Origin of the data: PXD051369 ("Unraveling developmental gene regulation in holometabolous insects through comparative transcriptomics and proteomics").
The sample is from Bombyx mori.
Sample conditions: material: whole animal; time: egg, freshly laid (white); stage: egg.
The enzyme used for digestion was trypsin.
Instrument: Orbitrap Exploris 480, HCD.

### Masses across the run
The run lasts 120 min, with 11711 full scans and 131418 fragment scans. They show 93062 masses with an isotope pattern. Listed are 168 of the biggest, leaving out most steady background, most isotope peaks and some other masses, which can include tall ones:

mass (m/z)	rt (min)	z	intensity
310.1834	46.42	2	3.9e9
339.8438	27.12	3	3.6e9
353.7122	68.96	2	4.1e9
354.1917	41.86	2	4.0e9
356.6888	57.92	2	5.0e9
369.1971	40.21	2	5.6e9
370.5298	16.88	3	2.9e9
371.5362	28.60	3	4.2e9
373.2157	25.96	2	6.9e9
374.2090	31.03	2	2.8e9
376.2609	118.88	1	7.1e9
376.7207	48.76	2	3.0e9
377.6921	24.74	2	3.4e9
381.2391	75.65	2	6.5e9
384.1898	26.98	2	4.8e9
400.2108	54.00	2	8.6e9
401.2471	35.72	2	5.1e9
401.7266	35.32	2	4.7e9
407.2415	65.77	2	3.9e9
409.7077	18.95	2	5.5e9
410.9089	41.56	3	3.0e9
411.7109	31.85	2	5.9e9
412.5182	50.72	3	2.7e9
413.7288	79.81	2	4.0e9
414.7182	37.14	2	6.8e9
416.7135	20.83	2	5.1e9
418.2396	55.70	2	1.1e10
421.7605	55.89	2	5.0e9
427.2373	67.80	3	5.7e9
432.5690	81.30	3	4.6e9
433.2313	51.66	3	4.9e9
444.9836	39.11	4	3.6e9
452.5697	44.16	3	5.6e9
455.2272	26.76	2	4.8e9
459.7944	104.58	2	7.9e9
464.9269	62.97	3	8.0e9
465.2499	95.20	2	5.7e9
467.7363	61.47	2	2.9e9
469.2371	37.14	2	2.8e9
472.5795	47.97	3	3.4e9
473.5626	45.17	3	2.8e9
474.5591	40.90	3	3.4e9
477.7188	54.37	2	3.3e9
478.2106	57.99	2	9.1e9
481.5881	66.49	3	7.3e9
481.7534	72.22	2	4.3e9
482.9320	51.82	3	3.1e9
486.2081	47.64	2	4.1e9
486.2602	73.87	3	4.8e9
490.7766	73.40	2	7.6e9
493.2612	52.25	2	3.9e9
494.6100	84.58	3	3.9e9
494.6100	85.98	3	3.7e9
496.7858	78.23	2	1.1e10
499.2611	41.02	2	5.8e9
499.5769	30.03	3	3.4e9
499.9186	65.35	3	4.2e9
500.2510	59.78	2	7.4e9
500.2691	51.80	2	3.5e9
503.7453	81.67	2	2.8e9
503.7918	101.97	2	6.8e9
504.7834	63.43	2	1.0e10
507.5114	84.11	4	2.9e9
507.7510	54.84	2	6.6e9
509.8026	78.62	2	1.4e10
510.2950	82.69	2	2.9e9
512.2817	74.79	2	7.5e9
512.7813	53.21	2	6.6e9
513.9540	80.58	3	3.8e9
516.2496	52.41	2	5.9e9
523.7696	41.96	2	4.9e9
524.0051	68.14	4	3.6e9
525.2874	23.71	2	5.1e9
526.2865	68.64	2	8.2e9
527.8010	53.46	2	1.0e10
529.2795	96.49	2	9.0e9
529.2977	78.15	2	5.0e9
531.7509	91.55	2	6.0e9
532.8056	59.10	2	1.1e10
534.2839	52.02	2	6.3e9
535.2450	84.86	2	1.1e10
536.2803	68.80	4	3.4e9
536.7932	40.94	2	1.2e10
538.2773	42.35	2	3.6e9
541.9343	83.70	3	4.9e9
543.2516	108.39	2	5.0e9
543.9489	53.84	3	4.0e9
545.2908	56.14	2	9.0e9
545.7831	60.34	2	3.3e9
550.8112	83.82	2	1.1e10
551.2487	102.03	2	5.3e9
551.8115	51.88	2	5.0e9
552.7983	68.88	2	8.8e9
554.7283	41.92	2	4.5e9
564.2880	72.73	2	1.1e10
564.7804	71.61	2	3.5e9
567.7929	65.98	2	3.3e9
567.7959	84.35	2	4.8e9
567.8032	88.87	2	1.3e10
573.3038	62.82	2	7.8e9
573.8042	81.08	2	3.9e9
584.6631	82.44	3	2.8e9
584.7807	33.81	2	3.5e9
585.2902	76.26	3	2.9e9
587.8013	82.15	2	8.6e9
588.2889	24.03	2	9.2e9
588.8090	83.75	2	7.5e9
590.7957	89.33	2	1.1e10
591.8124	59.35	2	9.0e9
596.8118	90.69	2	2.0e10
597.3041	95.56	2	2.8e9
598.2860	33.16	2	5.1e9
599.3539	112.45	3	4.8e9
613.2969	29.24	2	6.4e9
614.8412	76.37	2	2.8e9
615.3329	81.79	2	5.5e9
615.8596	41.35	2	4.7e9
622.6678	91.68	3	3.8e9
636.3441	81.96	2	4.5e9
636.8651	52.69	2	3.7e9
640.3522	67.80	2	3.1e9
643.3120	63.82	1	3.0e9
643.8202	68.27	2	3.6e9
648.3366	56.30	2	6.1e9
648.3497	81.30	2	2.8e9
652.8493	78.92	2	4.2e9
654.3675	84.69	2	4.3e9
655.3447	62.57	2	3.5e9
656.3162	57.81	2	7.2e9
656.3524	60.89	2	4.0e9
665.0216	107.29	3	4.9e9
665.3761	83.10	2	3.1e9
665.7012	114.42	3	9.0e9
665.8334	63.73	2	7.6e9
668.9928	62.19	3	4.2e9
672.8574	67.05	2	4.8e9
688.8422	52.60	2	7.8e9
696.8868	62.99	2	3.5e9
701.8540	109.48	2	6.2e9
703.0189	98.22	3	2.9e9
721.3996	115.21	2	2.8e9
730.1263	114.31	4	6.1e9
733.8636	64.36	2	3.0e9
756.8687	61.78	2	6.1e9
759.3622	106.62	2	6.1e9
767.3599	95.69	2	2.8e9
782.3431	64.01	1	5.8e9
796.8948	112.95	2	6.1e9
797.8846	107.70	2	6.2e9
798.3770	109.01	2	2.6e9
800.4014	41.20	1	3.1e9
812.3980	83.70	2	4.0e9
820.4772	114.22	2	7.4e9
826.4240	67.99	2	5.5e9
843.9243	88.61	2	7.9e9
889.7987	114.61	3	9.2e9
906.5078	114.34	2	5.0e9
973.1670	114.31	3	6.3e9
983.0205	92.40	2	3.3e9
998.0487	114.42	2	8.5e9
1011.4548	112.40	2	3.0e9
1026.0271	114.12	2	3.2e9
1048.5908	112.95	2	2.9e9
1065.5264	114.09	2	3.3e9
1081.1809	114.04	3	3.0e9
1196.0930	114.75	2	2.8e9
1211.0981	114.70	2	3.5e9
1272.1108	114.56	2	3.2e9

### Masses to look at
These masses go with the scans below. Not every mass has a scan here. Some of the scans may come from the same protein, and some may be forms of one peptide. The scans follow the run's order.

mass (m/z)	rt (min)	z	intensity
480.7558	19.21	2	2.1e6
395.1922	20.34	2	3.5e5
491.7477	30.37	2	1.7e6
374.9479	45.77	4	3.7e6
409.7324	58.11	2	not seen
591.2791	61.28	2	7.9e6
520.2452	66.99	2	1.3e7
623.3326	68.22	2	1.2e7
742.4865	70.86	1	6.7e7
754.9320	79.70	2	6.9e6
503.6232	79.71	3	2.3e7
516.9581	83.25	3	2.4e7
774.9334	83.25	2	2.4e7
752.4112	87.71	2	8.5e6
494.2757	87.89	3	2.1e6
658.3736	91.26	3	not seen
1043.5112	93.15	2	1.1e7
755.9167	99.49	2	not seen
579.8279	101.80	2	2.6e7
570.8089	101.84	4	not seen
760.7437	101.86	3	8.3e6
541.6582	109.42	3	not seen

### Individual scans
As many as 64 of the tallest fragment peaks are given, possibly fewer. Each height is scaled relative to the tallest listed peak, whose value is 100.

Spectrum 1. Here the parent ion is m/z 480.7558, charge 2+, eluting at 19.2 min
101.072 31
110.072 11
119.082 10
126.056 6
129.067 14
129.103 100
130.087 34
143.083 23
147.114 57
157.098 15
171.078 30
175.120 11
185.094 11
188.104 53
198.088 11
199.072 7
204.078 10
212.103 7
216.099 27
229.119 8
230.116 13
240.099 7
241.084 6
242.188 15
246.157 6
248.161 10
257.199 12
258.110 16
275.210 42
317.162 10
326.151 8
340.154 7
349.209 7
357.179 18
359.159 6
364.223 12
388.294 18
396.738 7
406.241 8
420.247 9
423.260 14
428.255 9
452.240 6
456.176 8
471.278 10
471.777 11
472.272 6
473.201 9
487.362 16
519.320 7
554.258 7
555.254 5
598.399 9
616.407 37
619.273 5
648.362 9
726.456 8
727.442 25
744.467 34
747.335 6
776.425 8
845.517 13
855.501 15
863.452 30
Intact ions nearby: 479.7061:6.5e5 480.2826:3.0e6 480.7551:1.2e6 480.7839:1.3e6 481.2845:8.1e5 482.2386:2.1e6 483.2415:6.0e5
Annotated peaks:
y1: 147.114
y2: 248.161
y3: 349.209
y4: 420.247
y5: 519.320
y6: 648.362
y7: 776.425
y8: 863.452
b2: 185.094
y1-H2O: 129.103
y1-NH3: 130.087
a2: 157.098
Imm-Q: 101.072
Ranked matches:
#1 PSQEVATTK (0.99)
Source protein: 26S proteasome non-ATPase regulatory subunit 7 (733131, Q1HPL3)
Likely interfering peptide: NTQEVIKK (2+, m/z 480.28): b2 216.099, y2 275.210, y3 388.294, b4 473.201, y4 487.362, y5 616.407, y6 744.467, y7 845.517

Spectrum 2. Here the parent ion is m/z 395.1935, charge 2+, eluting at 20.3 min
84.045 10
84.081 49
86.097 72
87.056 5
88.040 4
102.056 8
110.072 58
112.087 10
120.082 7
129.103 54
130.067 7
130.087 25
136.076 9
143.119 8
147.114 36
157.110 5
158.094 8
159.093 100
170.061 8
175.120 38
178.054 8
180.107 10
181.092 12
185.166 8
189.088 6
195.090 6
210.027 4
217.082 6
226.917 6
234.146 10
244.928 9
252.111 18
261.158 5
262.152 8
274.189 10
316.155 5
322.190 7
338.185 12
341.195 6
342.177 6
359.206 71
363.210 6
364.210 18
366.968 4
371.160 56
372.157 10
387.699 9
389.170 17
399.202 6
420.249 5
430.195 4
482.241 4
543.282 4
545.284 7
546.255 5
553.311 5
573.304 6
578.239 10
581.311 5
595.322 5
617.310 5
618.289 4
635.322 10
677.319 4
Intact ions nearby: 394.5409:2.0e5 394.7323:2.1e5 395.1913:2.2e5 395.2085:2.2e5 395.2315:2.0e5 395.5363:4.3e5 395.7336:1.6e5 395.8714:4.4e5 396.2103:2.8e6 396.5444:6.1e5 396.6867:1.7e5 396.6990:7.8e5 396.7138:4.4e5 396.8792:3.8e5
Annotated peaks: none
Ranked matches: no peptide assigned

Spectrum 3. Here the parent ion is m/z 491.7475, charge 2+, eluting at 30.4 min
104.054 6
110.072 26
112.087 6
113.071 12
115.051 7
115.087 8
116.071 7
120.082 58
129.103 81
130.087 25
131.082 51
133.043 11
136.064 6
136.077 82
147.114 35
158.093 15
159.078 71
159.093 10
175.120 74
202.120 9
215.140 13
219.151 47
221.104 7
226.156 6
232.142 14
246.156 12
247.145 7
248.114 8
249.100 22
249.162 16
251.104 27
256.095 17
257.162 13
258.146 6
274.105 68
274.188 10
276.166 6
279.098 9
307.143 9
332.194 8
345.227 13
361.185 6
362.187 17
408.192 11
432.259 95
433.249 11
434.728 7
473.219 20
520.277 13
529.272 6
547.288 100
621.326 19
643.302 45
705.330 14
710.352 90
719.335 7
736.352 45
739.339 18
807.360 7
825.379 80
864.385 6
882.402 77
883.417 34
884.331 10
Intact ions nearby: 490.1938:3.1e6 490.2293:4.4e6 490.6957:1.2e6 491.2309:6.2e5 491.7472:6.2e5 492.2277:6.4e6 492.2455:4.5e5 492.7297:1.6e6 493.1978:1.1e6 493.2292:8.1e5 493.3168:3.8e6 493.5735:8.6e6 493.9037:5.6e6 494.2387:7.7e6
Annotated peaks:
y1: 147.114
y3: 332.194
y4: 433.249
y5: 520.277
y6: 621.326
y7: 736.352
y8: 883.417
b2: 247.145
y1-H2O: 129.103
y1-NH3: 130.087
y2-H2O: 257.162
y2-NH3: 258.146
y7-NH3: 719.335
a2: 219.151
Imm-F: 120.082
Ranked matches:
#1 VFDTSTGQK (0.99)
Source protein: WD repeat domain phosphoinositide-interacting protein 3 (A0A8R2AKN8)

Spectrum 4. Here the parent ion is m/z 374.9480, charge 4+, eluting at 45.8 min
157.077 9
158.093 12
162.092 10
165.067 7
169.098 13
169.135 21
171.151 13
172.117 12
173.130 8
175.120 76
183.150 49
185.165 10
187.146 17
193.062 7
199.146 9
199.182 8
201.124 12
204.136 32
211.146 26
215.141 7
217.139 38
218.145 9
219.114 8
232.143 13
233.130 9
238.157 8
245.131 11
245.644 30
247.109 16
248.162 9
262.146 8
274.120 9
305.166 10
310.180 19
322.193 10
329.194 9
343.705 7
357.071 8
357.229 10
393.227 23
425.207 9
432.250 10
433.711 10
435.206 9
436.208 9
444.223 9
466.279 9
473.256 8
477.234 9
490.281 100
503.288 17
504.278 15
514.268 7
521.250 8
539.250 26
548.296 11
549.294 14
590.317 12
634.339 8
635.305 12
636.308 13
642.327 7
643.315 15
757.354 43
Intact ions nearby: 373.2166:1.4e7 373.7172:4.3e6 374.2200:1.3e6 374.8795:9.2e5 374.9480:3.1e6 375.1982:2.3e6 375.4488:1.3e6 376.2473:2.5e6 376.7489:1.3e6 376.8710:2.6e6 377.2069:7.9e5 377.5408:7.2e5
Annotated peaks:
y1: 175.120
y2: 322.193
y3: 393.227
y4: 490.281
y4(2+): 245.644
b4: 514.268
y1-NH3: 158.093
y2-NH3: 305.166
y4-NH3: 473.256
a2: 201.124
a3: 357.229
Ranked matches:
#1 IDRELENHPAFR (0.90)
Source protein: Glutathione S-transferase 4 (692997, Q2I0J4)

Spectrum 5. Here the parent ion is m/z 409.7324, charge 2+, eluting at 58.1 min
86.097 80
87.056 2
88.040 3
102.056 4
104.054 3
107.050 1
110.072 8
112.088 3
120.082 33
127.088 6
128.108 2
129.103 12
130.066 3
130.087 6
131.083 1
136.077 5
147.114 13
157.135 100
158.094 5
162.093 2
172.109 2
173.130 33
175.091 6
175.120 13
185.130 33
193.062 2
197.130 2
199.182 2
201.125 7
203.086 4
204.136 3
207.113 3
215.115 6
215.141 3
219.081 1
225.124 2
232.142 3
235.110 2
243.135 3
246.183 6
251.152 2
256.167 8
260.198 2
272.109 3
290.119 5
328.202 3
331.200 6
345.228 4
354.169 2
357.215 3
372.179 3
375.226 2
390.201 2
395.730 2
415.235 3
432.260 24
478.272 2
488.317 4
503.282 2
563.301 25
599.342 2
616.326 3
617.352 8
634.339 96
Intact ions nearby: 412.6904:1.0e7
Annotated peaks:
y1: 175.120
y2: 232.142
y3: 345.228
y4: 432.260
y5: 563.301
y6: 634.339
b2: 185.130
b3: 256.167
y1-NH3: 158.094
y2-NH3: 215.115
y3-NH3: 328.202
y4-NH3: 415.235
y6-H2O: 616.326
a2: 157.135
internal SL-CO: 173.130
internal AM-CO: 175.091
internal SL: 201.125
internal AM: 203.086
internal MS: 219.081
internal AMS-H2O: 272.109
internal AMS: 290.119
Imm-L/I: 86.097
Imm-M: 104.054
Imm-R-NH3: 112.088
Ranked matches:
#1 AIAMSLGR (0.99)
Source protein: 26S proteasome non-ATPase regulatory subunit 4 (778515, Q2F5X3)

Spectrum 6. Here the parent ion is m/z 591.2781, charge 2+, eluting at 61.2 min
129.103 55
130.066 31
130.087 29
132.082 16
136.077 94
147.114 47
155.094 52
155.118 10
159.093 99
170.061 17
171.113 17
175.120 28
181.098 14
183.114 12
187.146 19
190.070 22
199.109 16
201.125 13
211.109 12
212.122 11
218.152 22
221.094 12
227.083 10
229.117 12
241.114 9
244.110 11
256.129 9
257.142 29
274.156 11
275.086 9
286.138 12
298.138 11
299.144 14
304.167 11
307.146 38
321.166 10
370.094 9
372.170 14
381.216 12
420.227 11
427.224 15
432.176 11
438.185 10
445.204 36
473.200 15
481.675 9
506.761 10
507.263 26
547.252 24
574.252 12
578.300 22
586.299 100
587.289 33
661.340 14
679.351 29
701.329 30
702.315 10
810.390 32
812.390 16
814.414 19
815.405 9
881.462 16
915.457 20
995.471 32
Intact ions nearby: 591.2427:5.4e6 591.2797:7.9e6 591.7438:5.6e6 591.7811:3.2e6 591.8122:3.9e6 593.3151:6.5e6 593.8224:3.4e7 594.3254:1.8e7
Annotated peaks:
y1: 147.114
y3: 420.227
y4: 507.263
y5: 578.300
y6: 679.351
y7: 810.390
y9: 995.471
b2: 244.110
b3: 372.170
y1-H2O: 129.103
y1-NH3: 130.087
y6-H2O: 661.340
Imm-W: 159.093
Ranked matches:
#1 WGQMTASC(+57.02)LK (0.99)
Source protein: palmitoyl-protein hydrolase (692950, Q2F5Q1)
Likely interfering peptide: LGPTLDPANER (2+, m/z 591.81): b2 171.113, y1 175.120, y5 586.299, y6 701.329, y7 814.414, y8 915.457

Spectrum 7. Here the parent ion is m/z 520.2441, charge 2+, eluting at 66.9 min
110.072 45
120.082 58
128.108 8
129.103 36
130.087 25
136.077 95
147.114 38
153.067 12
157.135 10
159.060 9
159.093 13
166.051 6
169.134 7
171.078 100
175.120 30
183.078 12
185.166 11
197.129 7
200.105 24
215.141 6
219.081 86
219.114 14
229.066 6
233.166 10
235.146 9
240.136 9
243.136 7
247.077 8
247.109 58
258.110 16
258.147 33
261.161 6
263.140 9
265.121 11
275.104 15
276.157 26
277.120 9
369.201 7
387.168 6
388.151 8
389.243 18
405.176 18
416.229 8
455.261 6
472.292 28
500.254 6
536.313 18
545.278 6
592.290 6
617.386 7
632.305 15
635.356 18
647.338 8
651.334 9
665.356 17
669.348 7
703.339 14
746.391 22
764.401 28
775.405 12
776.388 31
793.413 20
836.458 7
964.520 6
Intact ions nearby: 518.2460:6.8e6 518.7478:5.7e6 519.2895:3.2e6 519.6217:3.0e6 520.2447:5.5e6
Annotated peaks:
y1: 147.114
y2: 276.157
y3: 389.243
y4: 536.313
y5: 665.356
y6: 793.413
b2: 247.077
y1-H2O: 129.103
y1-NH3: 130.087
y2-H2O: 258.147
y6-H2O: 775.405
y6-NH3: 776.388
b2-H2O: 229.066
a2: 219.081
Imm-F: 120.082
Ranked matches:
#1 DMQEFIEK (0.99)
Source protein: palmitoyl-protein hydrolase (692950, Q2F5Q1)

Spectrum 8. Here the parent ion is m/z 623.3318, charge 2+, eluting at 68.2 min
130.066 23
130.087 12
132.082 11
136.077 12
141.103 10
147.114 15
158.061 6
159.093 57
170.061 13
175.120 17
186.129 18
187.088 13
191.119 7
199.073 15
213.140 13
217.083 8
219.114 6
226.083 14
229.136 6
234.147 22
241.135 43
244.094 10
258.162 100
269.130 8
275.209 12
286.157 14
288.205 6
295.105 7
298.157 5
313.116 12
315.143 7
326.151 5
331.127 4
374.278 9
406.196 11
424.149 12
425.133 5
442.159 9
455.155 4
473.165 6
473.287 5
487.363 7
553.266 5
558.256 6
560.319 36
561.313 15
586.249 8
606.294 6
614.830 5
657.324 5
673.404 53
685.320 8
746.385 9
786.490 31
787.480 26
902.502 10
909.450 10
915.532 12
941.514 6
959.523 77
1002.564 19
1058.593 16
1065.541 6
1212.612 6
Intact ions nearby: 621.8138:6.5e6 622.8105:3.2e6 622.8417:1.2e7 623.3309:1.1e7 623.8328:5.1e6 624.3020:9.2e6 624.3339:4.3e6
Annotated peaks:
y1: 175.120
y4: 473.287
y5: 560.319
y6: 673.404
y7: 786.490
y8: 915.532
y9: 1002.564
b2: 244.094
b3: 331.127
b2-H2O: 226.083
b3-H2O: 313.116
b4-H2O: 442.159
Ranked matches:
#1 ENSEIISNLAR (0.99)
Source protein: Cuticle protein (A0A8R2M2Z9)

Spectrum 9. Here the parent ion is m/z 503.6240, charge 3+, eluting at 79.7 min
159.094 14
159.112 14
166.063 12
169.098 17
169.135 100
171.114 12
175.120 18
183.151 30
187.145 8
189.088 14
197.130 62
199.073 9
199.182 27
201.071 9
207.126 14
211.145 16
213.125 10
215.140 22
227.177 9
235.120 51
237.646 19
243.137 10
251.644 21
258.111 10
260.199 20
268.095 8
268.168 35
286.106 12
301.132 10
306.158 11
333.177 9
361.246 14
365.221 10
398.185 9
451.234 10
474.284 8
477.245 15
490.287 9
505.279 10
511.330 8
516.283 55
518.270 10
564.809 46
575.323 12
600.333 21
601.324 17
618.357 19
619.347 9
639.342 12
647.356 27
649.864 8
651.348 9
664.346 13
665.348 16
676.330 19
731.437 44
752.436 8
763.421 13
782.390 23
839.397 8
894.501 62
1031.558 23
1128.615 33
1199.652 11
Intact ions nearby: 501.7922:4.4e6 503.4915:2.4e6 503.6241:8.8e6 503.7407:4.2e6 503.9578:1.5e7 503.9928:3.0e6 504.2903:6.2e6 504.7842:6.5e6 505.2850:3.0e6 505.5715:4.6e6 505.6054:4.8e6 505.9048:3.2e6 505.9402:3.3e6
Annotated peaks:
y2: 260.199
y3: 361.246
y4: 490.287
y5: 618.357
y6: 731.437
y7: 894.501
y8: 1031.558
y8(2+): 516.283
y9: 1128.615
y9(2+): 564.809
y10: 1199.652
y10(2+): 600.333
y11(2+): 649.864
b2: 211.145
y5-NH3: 601.324
a2: 183.151
internal PVA: 268.168
internal APH: 306.158
internal PVAP: 365.221
internal PHY: 398.185
internal PVAPHY: 665.348
Ranked matches:
#1 LPVAPHYLQETLK (0.99)
Source protein: Cuticle protein (A0A8R2M2Z9)

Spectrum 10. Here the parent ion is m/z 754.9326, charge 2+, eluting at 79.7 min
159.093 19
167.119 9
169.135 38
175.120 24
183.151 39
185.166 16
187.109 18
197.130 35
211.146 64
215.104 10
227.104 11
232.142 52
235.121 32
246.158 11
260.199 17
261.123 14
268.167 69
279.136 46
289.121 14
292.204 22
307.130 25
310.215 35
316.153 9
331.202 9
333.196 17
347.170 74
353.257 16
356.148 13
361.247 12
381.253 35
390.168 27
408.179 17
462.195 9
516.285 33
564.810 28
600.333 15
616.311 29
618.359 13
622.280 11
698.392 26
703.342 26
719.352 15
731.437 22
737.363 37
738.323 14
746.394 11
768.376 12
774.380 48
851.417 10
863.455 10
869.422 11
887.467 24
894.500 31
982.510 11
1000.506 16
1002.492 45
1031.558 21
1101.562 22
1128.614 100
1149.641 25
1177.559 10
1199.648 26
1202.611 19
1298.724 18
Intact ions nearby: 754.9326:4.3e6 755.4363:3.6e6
Same neutral mass as scan 9, in a different charge state and at about the same time. Recurring here: scan 9's y6, y7, y8, y8(2+), y9, y9(2+), y10 and y10(2+).
Annotated peaks:
y2: 260.199
y3: 361.247
y6: 731.437
y7: 894.500
y8: 1031.558
y8(2+): 516.285
y9: 1128.614
y9(2+): 564.810
y10: 1199.648
y10(2+): 600.333
y11: 1298.724
y12(2+): 698.392
b2: 211.146
b3: 310.215
b4: 381.253
b3-H2O: 292.204
a2: 183.151
a4: 353.257
internal PVA: 268.167
internal PHYLQE: 768.376
Ranked matches:
#1 LPVAPHYLQETLK (0.99)
Source protein: Cuticle protein (A0A8R2M2Z9)

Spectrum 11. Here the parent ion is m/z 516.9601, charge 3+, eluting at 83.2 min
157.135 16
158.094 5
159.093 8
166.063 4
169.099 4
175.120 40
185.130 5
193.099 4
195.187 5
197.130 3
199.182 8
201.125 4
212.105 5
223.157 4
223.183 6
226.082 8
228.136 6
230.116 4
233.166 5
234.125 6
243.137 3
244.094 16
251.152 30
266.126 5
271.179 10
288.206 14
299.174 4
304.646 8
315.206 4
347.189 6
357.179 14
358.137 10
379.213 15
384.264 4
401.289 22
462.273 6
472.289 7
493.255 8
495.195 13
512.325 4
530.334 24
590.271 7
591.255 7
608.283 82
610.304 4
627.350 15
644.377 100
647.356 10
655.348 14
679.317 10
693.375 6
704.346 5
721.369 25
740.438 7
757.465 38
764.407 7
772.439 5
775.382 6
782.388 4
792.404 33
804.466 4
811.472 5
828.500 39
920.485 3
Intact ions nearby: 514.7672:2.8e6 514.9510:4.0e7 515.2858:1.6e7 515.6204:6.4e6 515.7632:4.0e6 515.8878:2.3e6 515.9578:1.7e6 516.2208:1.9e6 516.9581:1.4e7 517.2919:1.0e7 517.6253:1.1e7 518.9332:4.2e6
Annotated peaks:
y1: 175.120
y2: 288.206
y3: 401.289
y4: 530.334
y5: 644.377
y6: 757.465
y7: 828.500
b2: 251.152
b3: 379.213
b4: 493.255
b5: 608.283
b5(2+): 304.646
b6: 721.369
b7: 792.404
y1-NH3: 158.094
y2-NH3: 271.179
y3-NH3: 384.264
y4-H2O: 512.325
y5-NH3: 627.350
y6-NH3: 740.438
y7-NH3: 811.472
b5-H2O: 590.271
b5-NH3: 591.255
b6-NH3: 704.346
b7-NH3: 775.382
a2: 223.157
a6: 693.375
a7: 764.407
internal IA-CO: 157.135
internal IA: 185.130
internal NE-H2O: 226.082
internal IN: 228.136
internal EL: 243.137
internal NE: 244.094
internal HQ: 266.126
internal AIN: 299.174
internal INE: 357.179
internal QND: 358.137
internal HQND: 495.195
Ranked matches:
#1 LHQNDIAINELIR (0.99)
Source protein: 26S proteasome non-ATPase regulatory subunit 7 (733131, Q1HPL3)

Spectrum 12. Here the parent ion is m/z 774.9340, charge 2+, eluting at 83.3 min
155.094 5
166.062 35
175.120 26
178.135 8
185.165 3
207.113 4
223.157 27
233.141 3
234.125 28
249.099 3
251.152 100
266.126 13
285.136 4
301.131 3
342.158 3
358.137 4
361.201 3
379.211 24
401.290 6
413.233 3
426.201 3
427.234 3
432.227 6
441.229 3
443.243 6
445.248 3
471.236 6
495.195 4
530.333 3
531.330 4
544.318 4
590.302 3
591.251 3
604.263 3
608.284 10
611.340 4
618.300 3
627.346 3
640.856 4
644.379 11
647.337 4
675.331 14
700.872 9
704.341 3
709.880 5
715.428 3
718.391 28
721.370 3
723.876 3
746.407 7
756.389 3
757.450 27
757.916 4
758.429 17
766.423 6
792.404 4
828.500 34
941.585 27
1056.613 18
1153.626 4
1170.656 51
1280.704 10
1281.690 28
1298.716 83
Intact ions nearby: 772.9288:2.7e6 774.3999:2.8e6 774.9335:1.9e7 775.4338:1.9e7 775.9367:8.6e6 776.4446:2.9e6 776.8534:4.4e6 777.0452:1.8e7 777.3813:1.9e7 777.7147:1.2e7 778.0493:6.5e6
The same neutral mass as scan 11, in a different charge state and at about the same time. The peaks in common include that scan's b5, b6, b7, y1, y3, y4, y5 and y7.
Annotated peaks:
y1: 175.120
y3: 401.290
y4: 530.333
y5: 644.379
y7: 828.500
y8: 941.585
y9: 1056.613
y10: 1170.656
y11: 1298.716
y12(2+): 718.391
b2: 251.152
b3: 379.211
b5: 608.284
b6: 721.370
b7: 792.404
y5-NH3: 627.346
y10-NH3: 1153.626
y11-H2O: 1280.704
y11-NH3: 1281.690
y11-H2O(2+): 640.856
y12-NH3(2+): 709.880
b2-H2O: 233.141
b3-H2O: 361.201
b5-NH3: 591.251
b6-NH3: 704.341
a2: 223.157
p-NH3(2+): 766.423
internal HQ: 266.126
internal QND: 358.137
internal HQND: 495.195
Ranked matches:
#1 LHQNDIAINELIR (0.99)
Source protein: 26S proteasome non-ATPase regulatory subunit 7 (733131, Q1HPL3)

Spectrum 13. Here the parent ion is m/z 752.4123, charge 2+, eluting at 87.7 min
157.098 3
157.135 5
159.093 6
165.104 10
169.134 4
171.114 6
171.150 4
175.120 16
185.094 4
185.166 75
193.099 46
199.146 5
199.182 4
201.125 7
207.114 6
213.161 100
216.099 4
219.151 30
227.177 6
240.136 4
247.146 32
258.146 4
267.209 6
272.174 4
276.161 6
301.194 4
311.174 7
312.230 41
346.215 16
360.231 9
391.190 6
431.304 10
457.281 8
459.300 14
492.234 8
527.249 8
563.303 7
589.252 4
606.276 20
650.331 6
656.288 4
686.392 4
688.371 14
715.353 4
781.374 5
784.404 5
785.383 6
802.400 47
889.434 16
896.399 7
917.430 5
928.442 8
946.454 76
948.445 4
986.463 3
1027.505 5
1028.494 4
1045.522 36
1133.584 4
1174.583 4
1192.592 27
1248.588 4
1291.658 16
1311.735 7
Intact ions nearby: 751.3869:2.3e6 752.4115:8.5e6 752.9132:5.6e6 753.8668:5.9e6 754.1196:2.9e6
Annotated peaks:
y2: 276.161
y4: 492.234
y5: 606.276
y7: 802.400
y8: 889.434
y9: 946.454
y10: 1045.522
y11: 1192.592
y12: 1291.658
b2: 213.161
b3: 312.230
b4: 459.300
y2-H2O: 258.146
y5-NH3: 589.252
y9-H2O: 928.442
y10-H2O: 1027.505
y10-NH3: 1028.494
y11-H2O: 1174.583
a2: 185.166
a4: 431.304
internal VG: 157.098
internal VV-CO: 171.150
internal SP: 185.094
internal VV: 199.146
internal NT: 216.099
internal VF-CO: 219.151
internal VF: 247.146
internal PVN: 311.174
internal VVF: 346.215
internal PVNTD: 527.249
Ranked matches:
#1 IVVFVGSPVNTDEK (0.99)
Source protein: 26S proteasome non-ATPase regulatory subunit 4 (778515, Q2F5X3)

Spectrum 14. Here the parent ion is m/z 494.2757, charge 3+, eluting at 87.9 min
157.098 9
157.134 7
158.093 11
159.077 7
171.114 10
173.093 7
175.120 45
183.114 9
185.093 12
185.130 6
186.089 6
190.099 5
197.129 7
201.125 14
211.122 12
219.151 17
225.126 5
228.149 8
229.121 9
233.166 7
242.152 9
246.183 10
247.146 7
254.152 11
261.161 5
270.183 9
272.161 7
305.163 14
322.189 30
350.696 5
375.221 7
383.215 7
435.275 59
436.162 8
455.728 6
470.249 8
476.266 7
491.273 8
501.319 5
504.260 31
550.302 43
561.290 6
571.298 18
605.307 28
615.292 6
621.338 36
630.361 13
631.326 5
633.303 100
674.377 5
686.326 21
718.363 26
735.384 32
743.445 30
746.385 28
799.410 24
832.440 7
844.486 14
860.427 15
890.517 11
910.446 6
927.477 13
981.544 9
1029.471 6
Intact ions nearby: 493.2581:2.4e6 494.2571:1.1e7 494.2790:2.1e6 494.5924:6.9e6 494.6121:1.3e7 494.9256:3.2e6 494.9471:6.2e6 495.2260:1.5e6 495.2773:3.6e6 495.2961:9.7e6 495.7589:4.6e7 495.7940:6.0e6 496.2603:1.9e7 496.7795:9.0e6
Annotated peaks:
y2: 246.183
y3: 375.221
y5: 561.290
y6: 674.377
y8: 844.486
y9: 981.544
y9(2+): 491.273
b2: 173.093
Ranked matches:
#1 ATDLVHGLIADEVK (0.90)
Source protein: palmitoyl-protein hydrolase (692950, Q2F5Q1)
Likely interfering peptide: ARFEELNADLFR (3+, m/z 494.26): y1 175.120, b2 228.149, y2 322.189, y3 435.275, b4 504.260, y4 550.302, y5 621.338, b5 633.303, y6 735.384, b6 746.385, b7 860.427

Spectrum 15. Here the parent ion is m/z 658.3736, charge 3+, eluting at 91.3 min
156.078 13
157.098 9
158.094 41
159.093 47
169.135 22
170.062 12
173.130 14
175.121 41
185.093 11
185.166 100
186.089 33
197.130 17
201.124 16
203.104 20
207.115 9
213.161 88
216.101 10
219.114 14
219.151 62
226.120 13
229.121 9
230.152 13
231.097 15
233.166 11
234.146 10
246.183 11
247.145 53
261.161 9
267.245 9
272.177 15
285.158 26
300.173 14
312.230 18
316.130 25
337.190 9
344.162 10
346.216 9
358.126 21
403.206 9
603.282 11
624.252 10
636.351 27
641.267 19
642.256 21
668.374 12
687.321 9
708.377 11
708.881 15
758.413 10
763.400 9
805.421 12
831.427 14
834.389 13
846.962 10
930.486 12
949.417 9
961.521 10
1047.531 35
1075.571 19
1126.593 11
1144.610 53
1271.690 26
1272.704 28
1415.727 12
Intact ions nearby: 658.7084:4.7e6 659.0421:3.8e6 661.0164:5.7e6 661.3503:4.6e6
Compared with scan 13, the neutral mass is about 469.29 Da heavier. Recurring here: scan 13's b2 and b3. Shifted by that mass: scan 13's y4 to 961.521 (y8 here), y5 to 1075.571 (y9 here), y7 to 1271.690 (y11 here), y9 to 1415.727 (y13 here).
Annotated peaks:
y2: 246.183
y8: 961.521
y9: 1075.571
y11: 1271.690
y11(2+): 636.351
y13: 1415.727
y13(2+): 708.377
b2: 213.161
b3: 312.230
a2: 185.166
internal VVF: 346.216
y13(2+) M+1: 708.881
y11 M+1: 1272.704
Ranked matches:
#1 IVVFVGSPVNTDEKELVK (0.90)
Source protein: 26S proteasome non-ATPase regulatory subunit 4 (778515, Q2F5X3)

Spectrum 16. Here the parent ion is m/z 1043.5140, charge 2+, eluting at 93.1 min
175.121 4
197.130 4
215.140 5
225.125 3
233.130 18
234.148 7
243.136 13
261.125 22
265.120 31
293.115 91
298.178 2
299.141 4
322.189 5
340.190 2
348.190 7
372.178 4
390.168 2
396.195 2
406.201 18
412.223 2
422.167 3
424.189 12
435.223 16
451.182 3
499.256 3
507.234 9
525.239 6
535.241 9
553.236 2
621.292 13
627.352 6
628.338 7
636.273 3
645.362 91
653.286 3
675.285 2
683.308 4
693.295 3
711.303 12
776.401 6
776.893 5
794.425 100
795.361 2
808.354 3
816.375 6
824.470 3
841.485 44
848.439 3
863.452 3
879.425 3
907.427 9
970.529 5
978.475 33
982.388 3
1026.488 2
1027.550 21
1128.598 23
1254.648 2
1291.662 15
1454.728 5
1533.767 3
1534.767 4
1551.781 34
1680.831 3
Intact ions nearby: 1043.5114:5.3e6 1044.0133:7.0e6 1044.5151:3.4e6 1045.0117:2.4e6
Annotated peaks:
y2: 234.148
y3: 348.190
y4: 435.223
y6: 645.362
y8: 841.485
y9: 970.529
y10: 1027.550
y11: 1128.598
y12: 1291.662
y13: 1454.728
y14: 1551.781
y14(2+): 776.401
y15: 1680.831
b2: 293.115
b3: 406.201
b4: 535.241
b6: 795.361
y6-H2O: 627.352
y6-NH3: 628.338
y14-H2O: 1533.767
y14-NH3: 1534.767
a2: 265.120
internal PV: 197.130
internal EI-CO: 215.140
internal EI-H2O: 225.125
internal PY-CO: 233.130
internal EI: 243.136
internal PY: 261.125
internal PLS: 298.178
internal IEP: 340.190
internal EIE: 372.178
internal EPY: 390.168
internal PLSN: 412.223
internal PYY: 424.189
internal YTGE: 451.182
internal PLSNS: 499.256
internal PYYT: 525.239
internal EPYY: 553.236
internal PYYTGE: 711.303
Ranked matches:
#1 YEIEPYYTGEPVPLSNSK (0.99)
Source protein: Cuticle protein (A0A8R2M2Z9)

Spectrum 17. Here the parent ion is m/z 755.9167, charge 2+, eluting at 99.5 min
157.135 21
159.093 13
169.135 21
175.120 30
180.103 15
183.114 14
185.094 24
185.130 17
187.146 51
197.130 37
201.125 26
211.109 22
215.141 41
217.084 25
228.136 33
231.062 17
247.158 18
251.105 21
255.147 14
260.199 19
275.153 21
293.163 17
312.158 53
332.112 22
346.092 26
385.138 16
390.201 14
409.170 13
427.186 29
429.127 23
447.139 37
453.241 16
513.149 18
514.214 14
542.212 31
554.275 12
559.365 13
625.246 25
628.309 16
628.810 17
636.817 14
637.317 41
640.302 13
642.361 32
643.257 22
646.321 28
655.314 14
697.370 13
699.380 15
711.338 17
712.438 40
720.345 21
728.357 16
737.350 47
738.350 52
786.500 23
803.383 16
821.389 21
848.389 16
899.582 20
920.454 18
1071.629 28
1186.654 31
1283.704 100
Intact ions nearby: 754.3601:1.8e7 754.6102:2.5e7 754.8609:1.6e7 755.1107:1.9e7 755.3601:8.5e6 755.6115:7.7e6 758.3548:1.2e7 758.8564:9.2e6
Annotated peaks:
y1: 175.120
y5: 559.365
y7: 786.500
y8: 899.582
y10: 1071.629
y11: 1186.654
y12: 1283.704
y12(2+): 642.361
b2: 228.136
y13-H2O(2+): 697.370
b2-NH3: 211.109
b8-H2O: 821.389
internal PN(+0.98)GD: 385.138
Ranked matches:
#1 VQPN(+0.98)GDINLLTGIR (0.80)
Source protein: 26S proteasome non-ATPase regulatory subunit 4 (778515, Q2F5X3), if the peptide is right

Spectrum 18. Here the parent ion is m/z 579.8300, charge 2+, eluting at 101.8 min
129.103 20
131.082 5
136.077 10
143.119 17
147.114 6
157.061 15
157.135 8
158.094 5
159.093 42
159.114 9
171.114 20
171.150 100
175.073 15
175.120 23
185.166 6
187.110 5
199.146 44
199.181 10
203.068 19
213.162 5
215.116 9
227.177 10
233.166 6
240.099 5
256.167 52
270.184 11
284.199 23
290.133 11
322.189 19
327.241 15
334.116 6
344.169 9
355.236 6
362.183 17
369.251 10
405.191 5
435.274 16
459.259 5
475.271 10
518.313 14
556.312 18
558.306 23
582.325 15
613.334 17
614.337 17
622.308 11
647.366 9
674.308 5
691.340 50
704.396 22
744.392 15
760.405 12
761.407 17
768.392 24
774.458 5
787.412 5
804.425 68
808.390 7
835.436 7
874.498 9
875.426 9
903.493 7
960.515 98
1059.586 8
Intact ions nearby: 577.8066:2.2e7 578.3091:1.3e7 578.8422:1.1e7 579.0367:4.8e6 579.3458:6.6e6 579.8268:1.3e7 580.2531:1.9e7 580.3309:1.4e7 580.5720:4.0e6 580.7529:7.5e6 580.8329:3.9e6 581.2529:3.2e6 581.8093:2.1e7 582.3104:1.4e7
Annotated peaks:
y1: 175.120
y5: 691.340
y6: 804.425
y7: 903.493
y8: 960.515
y9: 1059.586
b2: 199.146
b3: 256.167
b4: 355.236
y1-NH3: 158.094
y5-NH3: 674.308
a2: 171.150
a4: 327.241
internal LG-CO: 143.119
internal LG: 171.114
internal VL-CO: 185.166
internal LL-CO: 199.181
internal VL: 213.162
internal LL: 227.177
internal GVL: 270.184
internal LLG: 284.199
internal VGVL: 369.251
Imm-W: 159.093
Ranked matches:
#1 VVGVLLGC(+57.02)WR (0.99)
Source protein: 26S proteasome non-ATPase regulatory subunit 7 (733131, Q1HPL3)

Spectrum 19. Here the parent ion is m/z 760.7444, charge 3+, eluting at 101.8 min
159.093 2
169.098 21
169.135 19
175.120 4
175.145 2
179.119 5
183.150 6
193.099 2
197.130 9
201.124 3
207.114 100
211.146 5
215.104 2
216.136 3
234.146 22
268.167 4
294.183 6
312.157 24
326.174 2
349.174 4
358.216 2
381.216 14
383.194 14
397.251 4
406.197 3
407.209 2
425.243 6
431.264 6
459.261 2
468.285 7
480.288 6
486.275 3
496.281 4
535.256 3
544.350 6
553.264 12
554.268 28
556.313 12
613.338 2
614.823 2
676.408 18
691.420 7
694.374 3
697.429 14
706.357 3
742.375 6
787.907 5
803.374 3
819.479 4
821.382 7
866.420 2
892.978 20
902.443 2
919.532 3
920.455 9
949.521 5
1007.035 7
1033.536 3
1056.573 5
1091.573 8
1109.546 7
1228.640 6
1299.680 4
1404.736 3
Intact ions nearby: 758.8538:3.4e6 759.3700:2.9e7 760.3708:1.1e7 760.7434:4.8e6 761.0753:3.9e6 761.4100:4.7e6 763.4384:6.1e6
Annotated peaks:
y2: 294.183
y3: 381.216
y4: 480.288
y6: 676.408
y8: 919.532
y10: 1091.573
y11: 1228.640
y11(2+): 614.823
y12: 1299.680
y14(2+): 787.907
y16(2+): 892.978
y17(2+): 949.521
y18(2+): 1007.035
y19(2+): 1056.573
b2: 169.098
b3: 268.167
b4: 383.194
b5: 496.281
a5: 468.285
internal PVD: 312.157
internal DLP: 326.174
internal PIF: 358.216
internal PVDL: 425.243
internal PIFQ: 486.275
internal PIFQAH: 694.374
Ranked matches:
#1 APVDLPIFQAHGDKDPVVSFK (0.99)
Source protein: palmitoyl-protein hydrolase (692950, Q2F5Q1)

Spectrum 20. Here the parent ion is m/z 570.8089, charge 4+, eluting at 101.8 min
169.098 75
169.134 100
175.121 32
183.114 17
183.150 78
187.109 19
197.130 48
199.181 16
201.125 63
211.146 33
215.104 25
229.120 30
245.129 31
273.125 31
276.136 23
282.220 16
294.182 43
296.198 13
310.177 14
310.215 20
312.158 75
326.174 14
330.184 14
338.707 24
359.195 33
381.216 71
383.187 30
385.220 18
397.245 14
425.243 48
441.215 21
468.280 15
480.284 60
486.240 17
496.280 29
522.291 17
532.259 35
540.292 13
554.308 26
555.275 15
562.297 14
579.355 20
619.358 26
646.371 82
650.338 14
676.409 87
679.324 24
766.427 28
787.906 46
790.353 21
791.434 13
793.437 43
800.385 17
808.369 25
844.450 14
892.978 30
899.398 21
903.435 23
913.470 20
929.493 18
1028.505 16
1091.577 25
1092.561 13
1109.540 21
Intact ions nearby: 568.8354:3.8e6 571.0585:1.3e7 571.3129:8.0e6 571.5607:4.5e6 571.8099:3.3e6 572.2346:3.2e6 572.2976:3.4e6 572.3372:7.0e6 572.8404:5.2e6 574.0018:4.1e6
Same neutral mass as scan 19, in a different charge state and at about the same time. Shared peaks include scan 19's b5, y2, y3, y4, y6, y10, y14(2+) and y16(2+).
Annotated peaks:
y2: 294.182
y3: 381.216
y4: 480.284
y5: 579.355
y6: 676.409
y6(2+): 338.707
y7: 791.434
y10: 1091.577
y12(2+): 650.338
y14(2+): 787.906
y15(2+): 844.450
y16(2+): 892.978
b2: 169.098
b5: 496.280
internal PVV: 296.198
internal PVD: 312.158
internal DLP: 326.174
internal PVDL: 425.243
Ranked matches:
#1 APVDLPIFQAHGDKDPVVSFK (0.99)
Source protein: palmitoyl-protein hydrolase (692950, Q2F5Q1)

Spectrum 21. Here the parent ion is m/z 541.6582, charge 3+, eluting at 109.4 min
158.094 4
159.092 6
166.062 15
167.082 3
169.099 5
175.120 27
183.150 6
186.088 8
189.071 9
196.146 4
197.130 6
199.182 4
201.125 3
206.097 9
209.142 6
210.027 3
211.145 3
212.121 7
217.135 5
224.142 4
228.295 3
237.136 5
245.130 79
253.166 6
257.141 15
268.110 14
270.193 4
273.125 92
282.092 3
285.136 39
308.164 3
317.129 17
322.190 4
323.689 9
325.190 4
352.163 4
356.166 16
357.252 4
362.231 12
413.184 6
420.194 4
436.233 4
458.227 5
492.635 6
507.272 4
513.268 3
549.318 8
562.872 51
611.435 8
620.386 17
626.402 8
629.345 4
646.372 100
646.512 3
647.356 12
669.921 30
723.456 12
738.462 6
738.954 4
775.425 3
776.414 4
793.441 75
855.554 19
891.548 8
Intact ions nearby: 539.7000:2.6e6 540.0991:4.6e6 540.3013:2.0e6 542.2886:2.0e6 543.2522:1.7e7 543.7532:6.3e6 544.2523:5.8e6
Annotated peaks:
y1: 175.120
y7: 855.554
y9(2+): 562.872
y10(2+): 620.386
y11(2+): 669.921
y12(3+): 492.635
b2: 285.136
y1-NH3: 158.094
y2-H2O: 270.193
a2: 257.141
internal HVD: 352.163
Ranked matches:
#1 FHVDLRPFPIILR (0.99)
Source protein: Glutathione S-transferase 4 (692997, Q2I0J4)

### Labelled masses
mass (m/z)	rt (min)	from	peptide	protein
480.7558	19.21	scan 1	PSQEVATTK	26S proteasome non-ATPase regulatory subunit 7 (Q1HPL3)
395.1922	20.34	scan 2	unknown	-
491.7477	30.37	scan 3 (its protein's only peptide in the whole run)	VFDTSTGQK	WD repeat domain phosphoinositide-interacting protein 3 (A0A8R2AKN8) (rests on one peptide)
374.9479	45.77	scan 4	IDRELENHPAFR	Glutathione S-transferase 4 (Q2I0J4)
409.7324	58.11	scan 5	AIAMSLGR	26S proteasome non-ATPase regulatory subunit 4 (Q2F5X3)
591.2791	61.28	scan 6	WGQMTASC(+57.02)LK	palmitoyl-protein hydrolase (Q2F5Q1)
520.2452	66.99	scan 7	DMQEFIEK	palmitoyl-protein hydrolase (Q2F5Q1)
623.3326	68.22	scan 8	ENSEIISNLAR	Cuticle protein (A0A8R2M2Z9)
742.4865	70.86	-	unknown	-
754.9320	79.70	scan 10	LPVAPHYLQETLK	Cuticle protein (A0A8R2M2Z9)
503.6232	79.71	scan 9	LPVAPHYLQETLK	Cuticle protein (A0A8R2M2Z9)
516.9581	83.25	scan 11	LHQNDIAINELIR	26S proteasome non-ATPase regulatory subunit 7 (Q1HPL3)
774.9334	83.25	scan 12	LHQNDIAINELIR	26S proteasome non-ATPase regulatory subunit 7 (Q1HPL3)
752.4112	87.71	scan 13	IVVFVGSPVNTDEK	26S proteasome non-ATPase regulatory subunit 4 (Q2F5X3)
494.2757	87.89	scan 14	ATDLVHGLIADEVK	palmitoyl-protein hydrolase (Q2F5Q1)
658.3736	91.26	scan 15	IVVFVGSPVNTDEKELVK	26S proteasome non-ATPase regulatory subunit 4 (Q2F5X3)
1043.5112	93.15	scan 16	YEIEPYYTGEPVPLSNSK	Cuticle protein (A0A8R2M2Z9)
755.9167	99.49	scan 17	VQPN(+0.98)GDINLLTGIR (uncertain)	26S proteasome non-ATPase regulatory subunit 4 (Q2F5X3), if the peptide is right
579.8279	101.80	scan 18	VVGVLLGC(+57.02)WR	26S proteasome non-ATPase regulatory subunit 7 (Q1HPL3)
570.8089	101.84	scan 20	APVDLPIFQAHGDKDPVVSFK	palmitoyl-protein hydrolase (Q2F5Q1)
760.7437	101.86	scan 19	APVDLPIFQAHGDKDPVVSFK	palmitoyl-protein hydrolase (Q2F5Q1)
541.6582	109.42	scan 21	FHVDLRPFPIILR	Glutathione S-transferase 4 (Q2I0J4)

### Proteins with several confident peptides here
- Scans 1, 11, 12 and 18: 3 peptides of 26S proteasome non-ATPase regulatory subunit 7 (733131, Q1HPL3). These scans cover residues 2-10, 41-50 and 108-120 of its 330 residues.
- Scans 4 and 21: 2 peptides of Glutathione S-transferase 4 (692997, Q2I0J4). These scans cover residues 175-199 of its 215 residues.
- Scans 5, 13 and 15: 3 peptides of 26S proteasome non-ATPase regulatory subunit 4 (778515, Q2F5X3). These scans cover residues 108-125 and 263-270 of its 362 residues. Scan 17 may belong here too.
- Scans 6, 7, 14, 19 and 20: 4 peptides of palmitoyl-protein hydrolase (692950, Q2F5Q1). These scans cover residues 86-99, 152-182 and 207-214 of its 220 residues.
- Scans 8, 9, 10 and 16: 3 peptides of Cuticle protein (A0A8R2M2Z9). These scans cover residues 98-108, 113-125 and 141-158 of its 227 residues.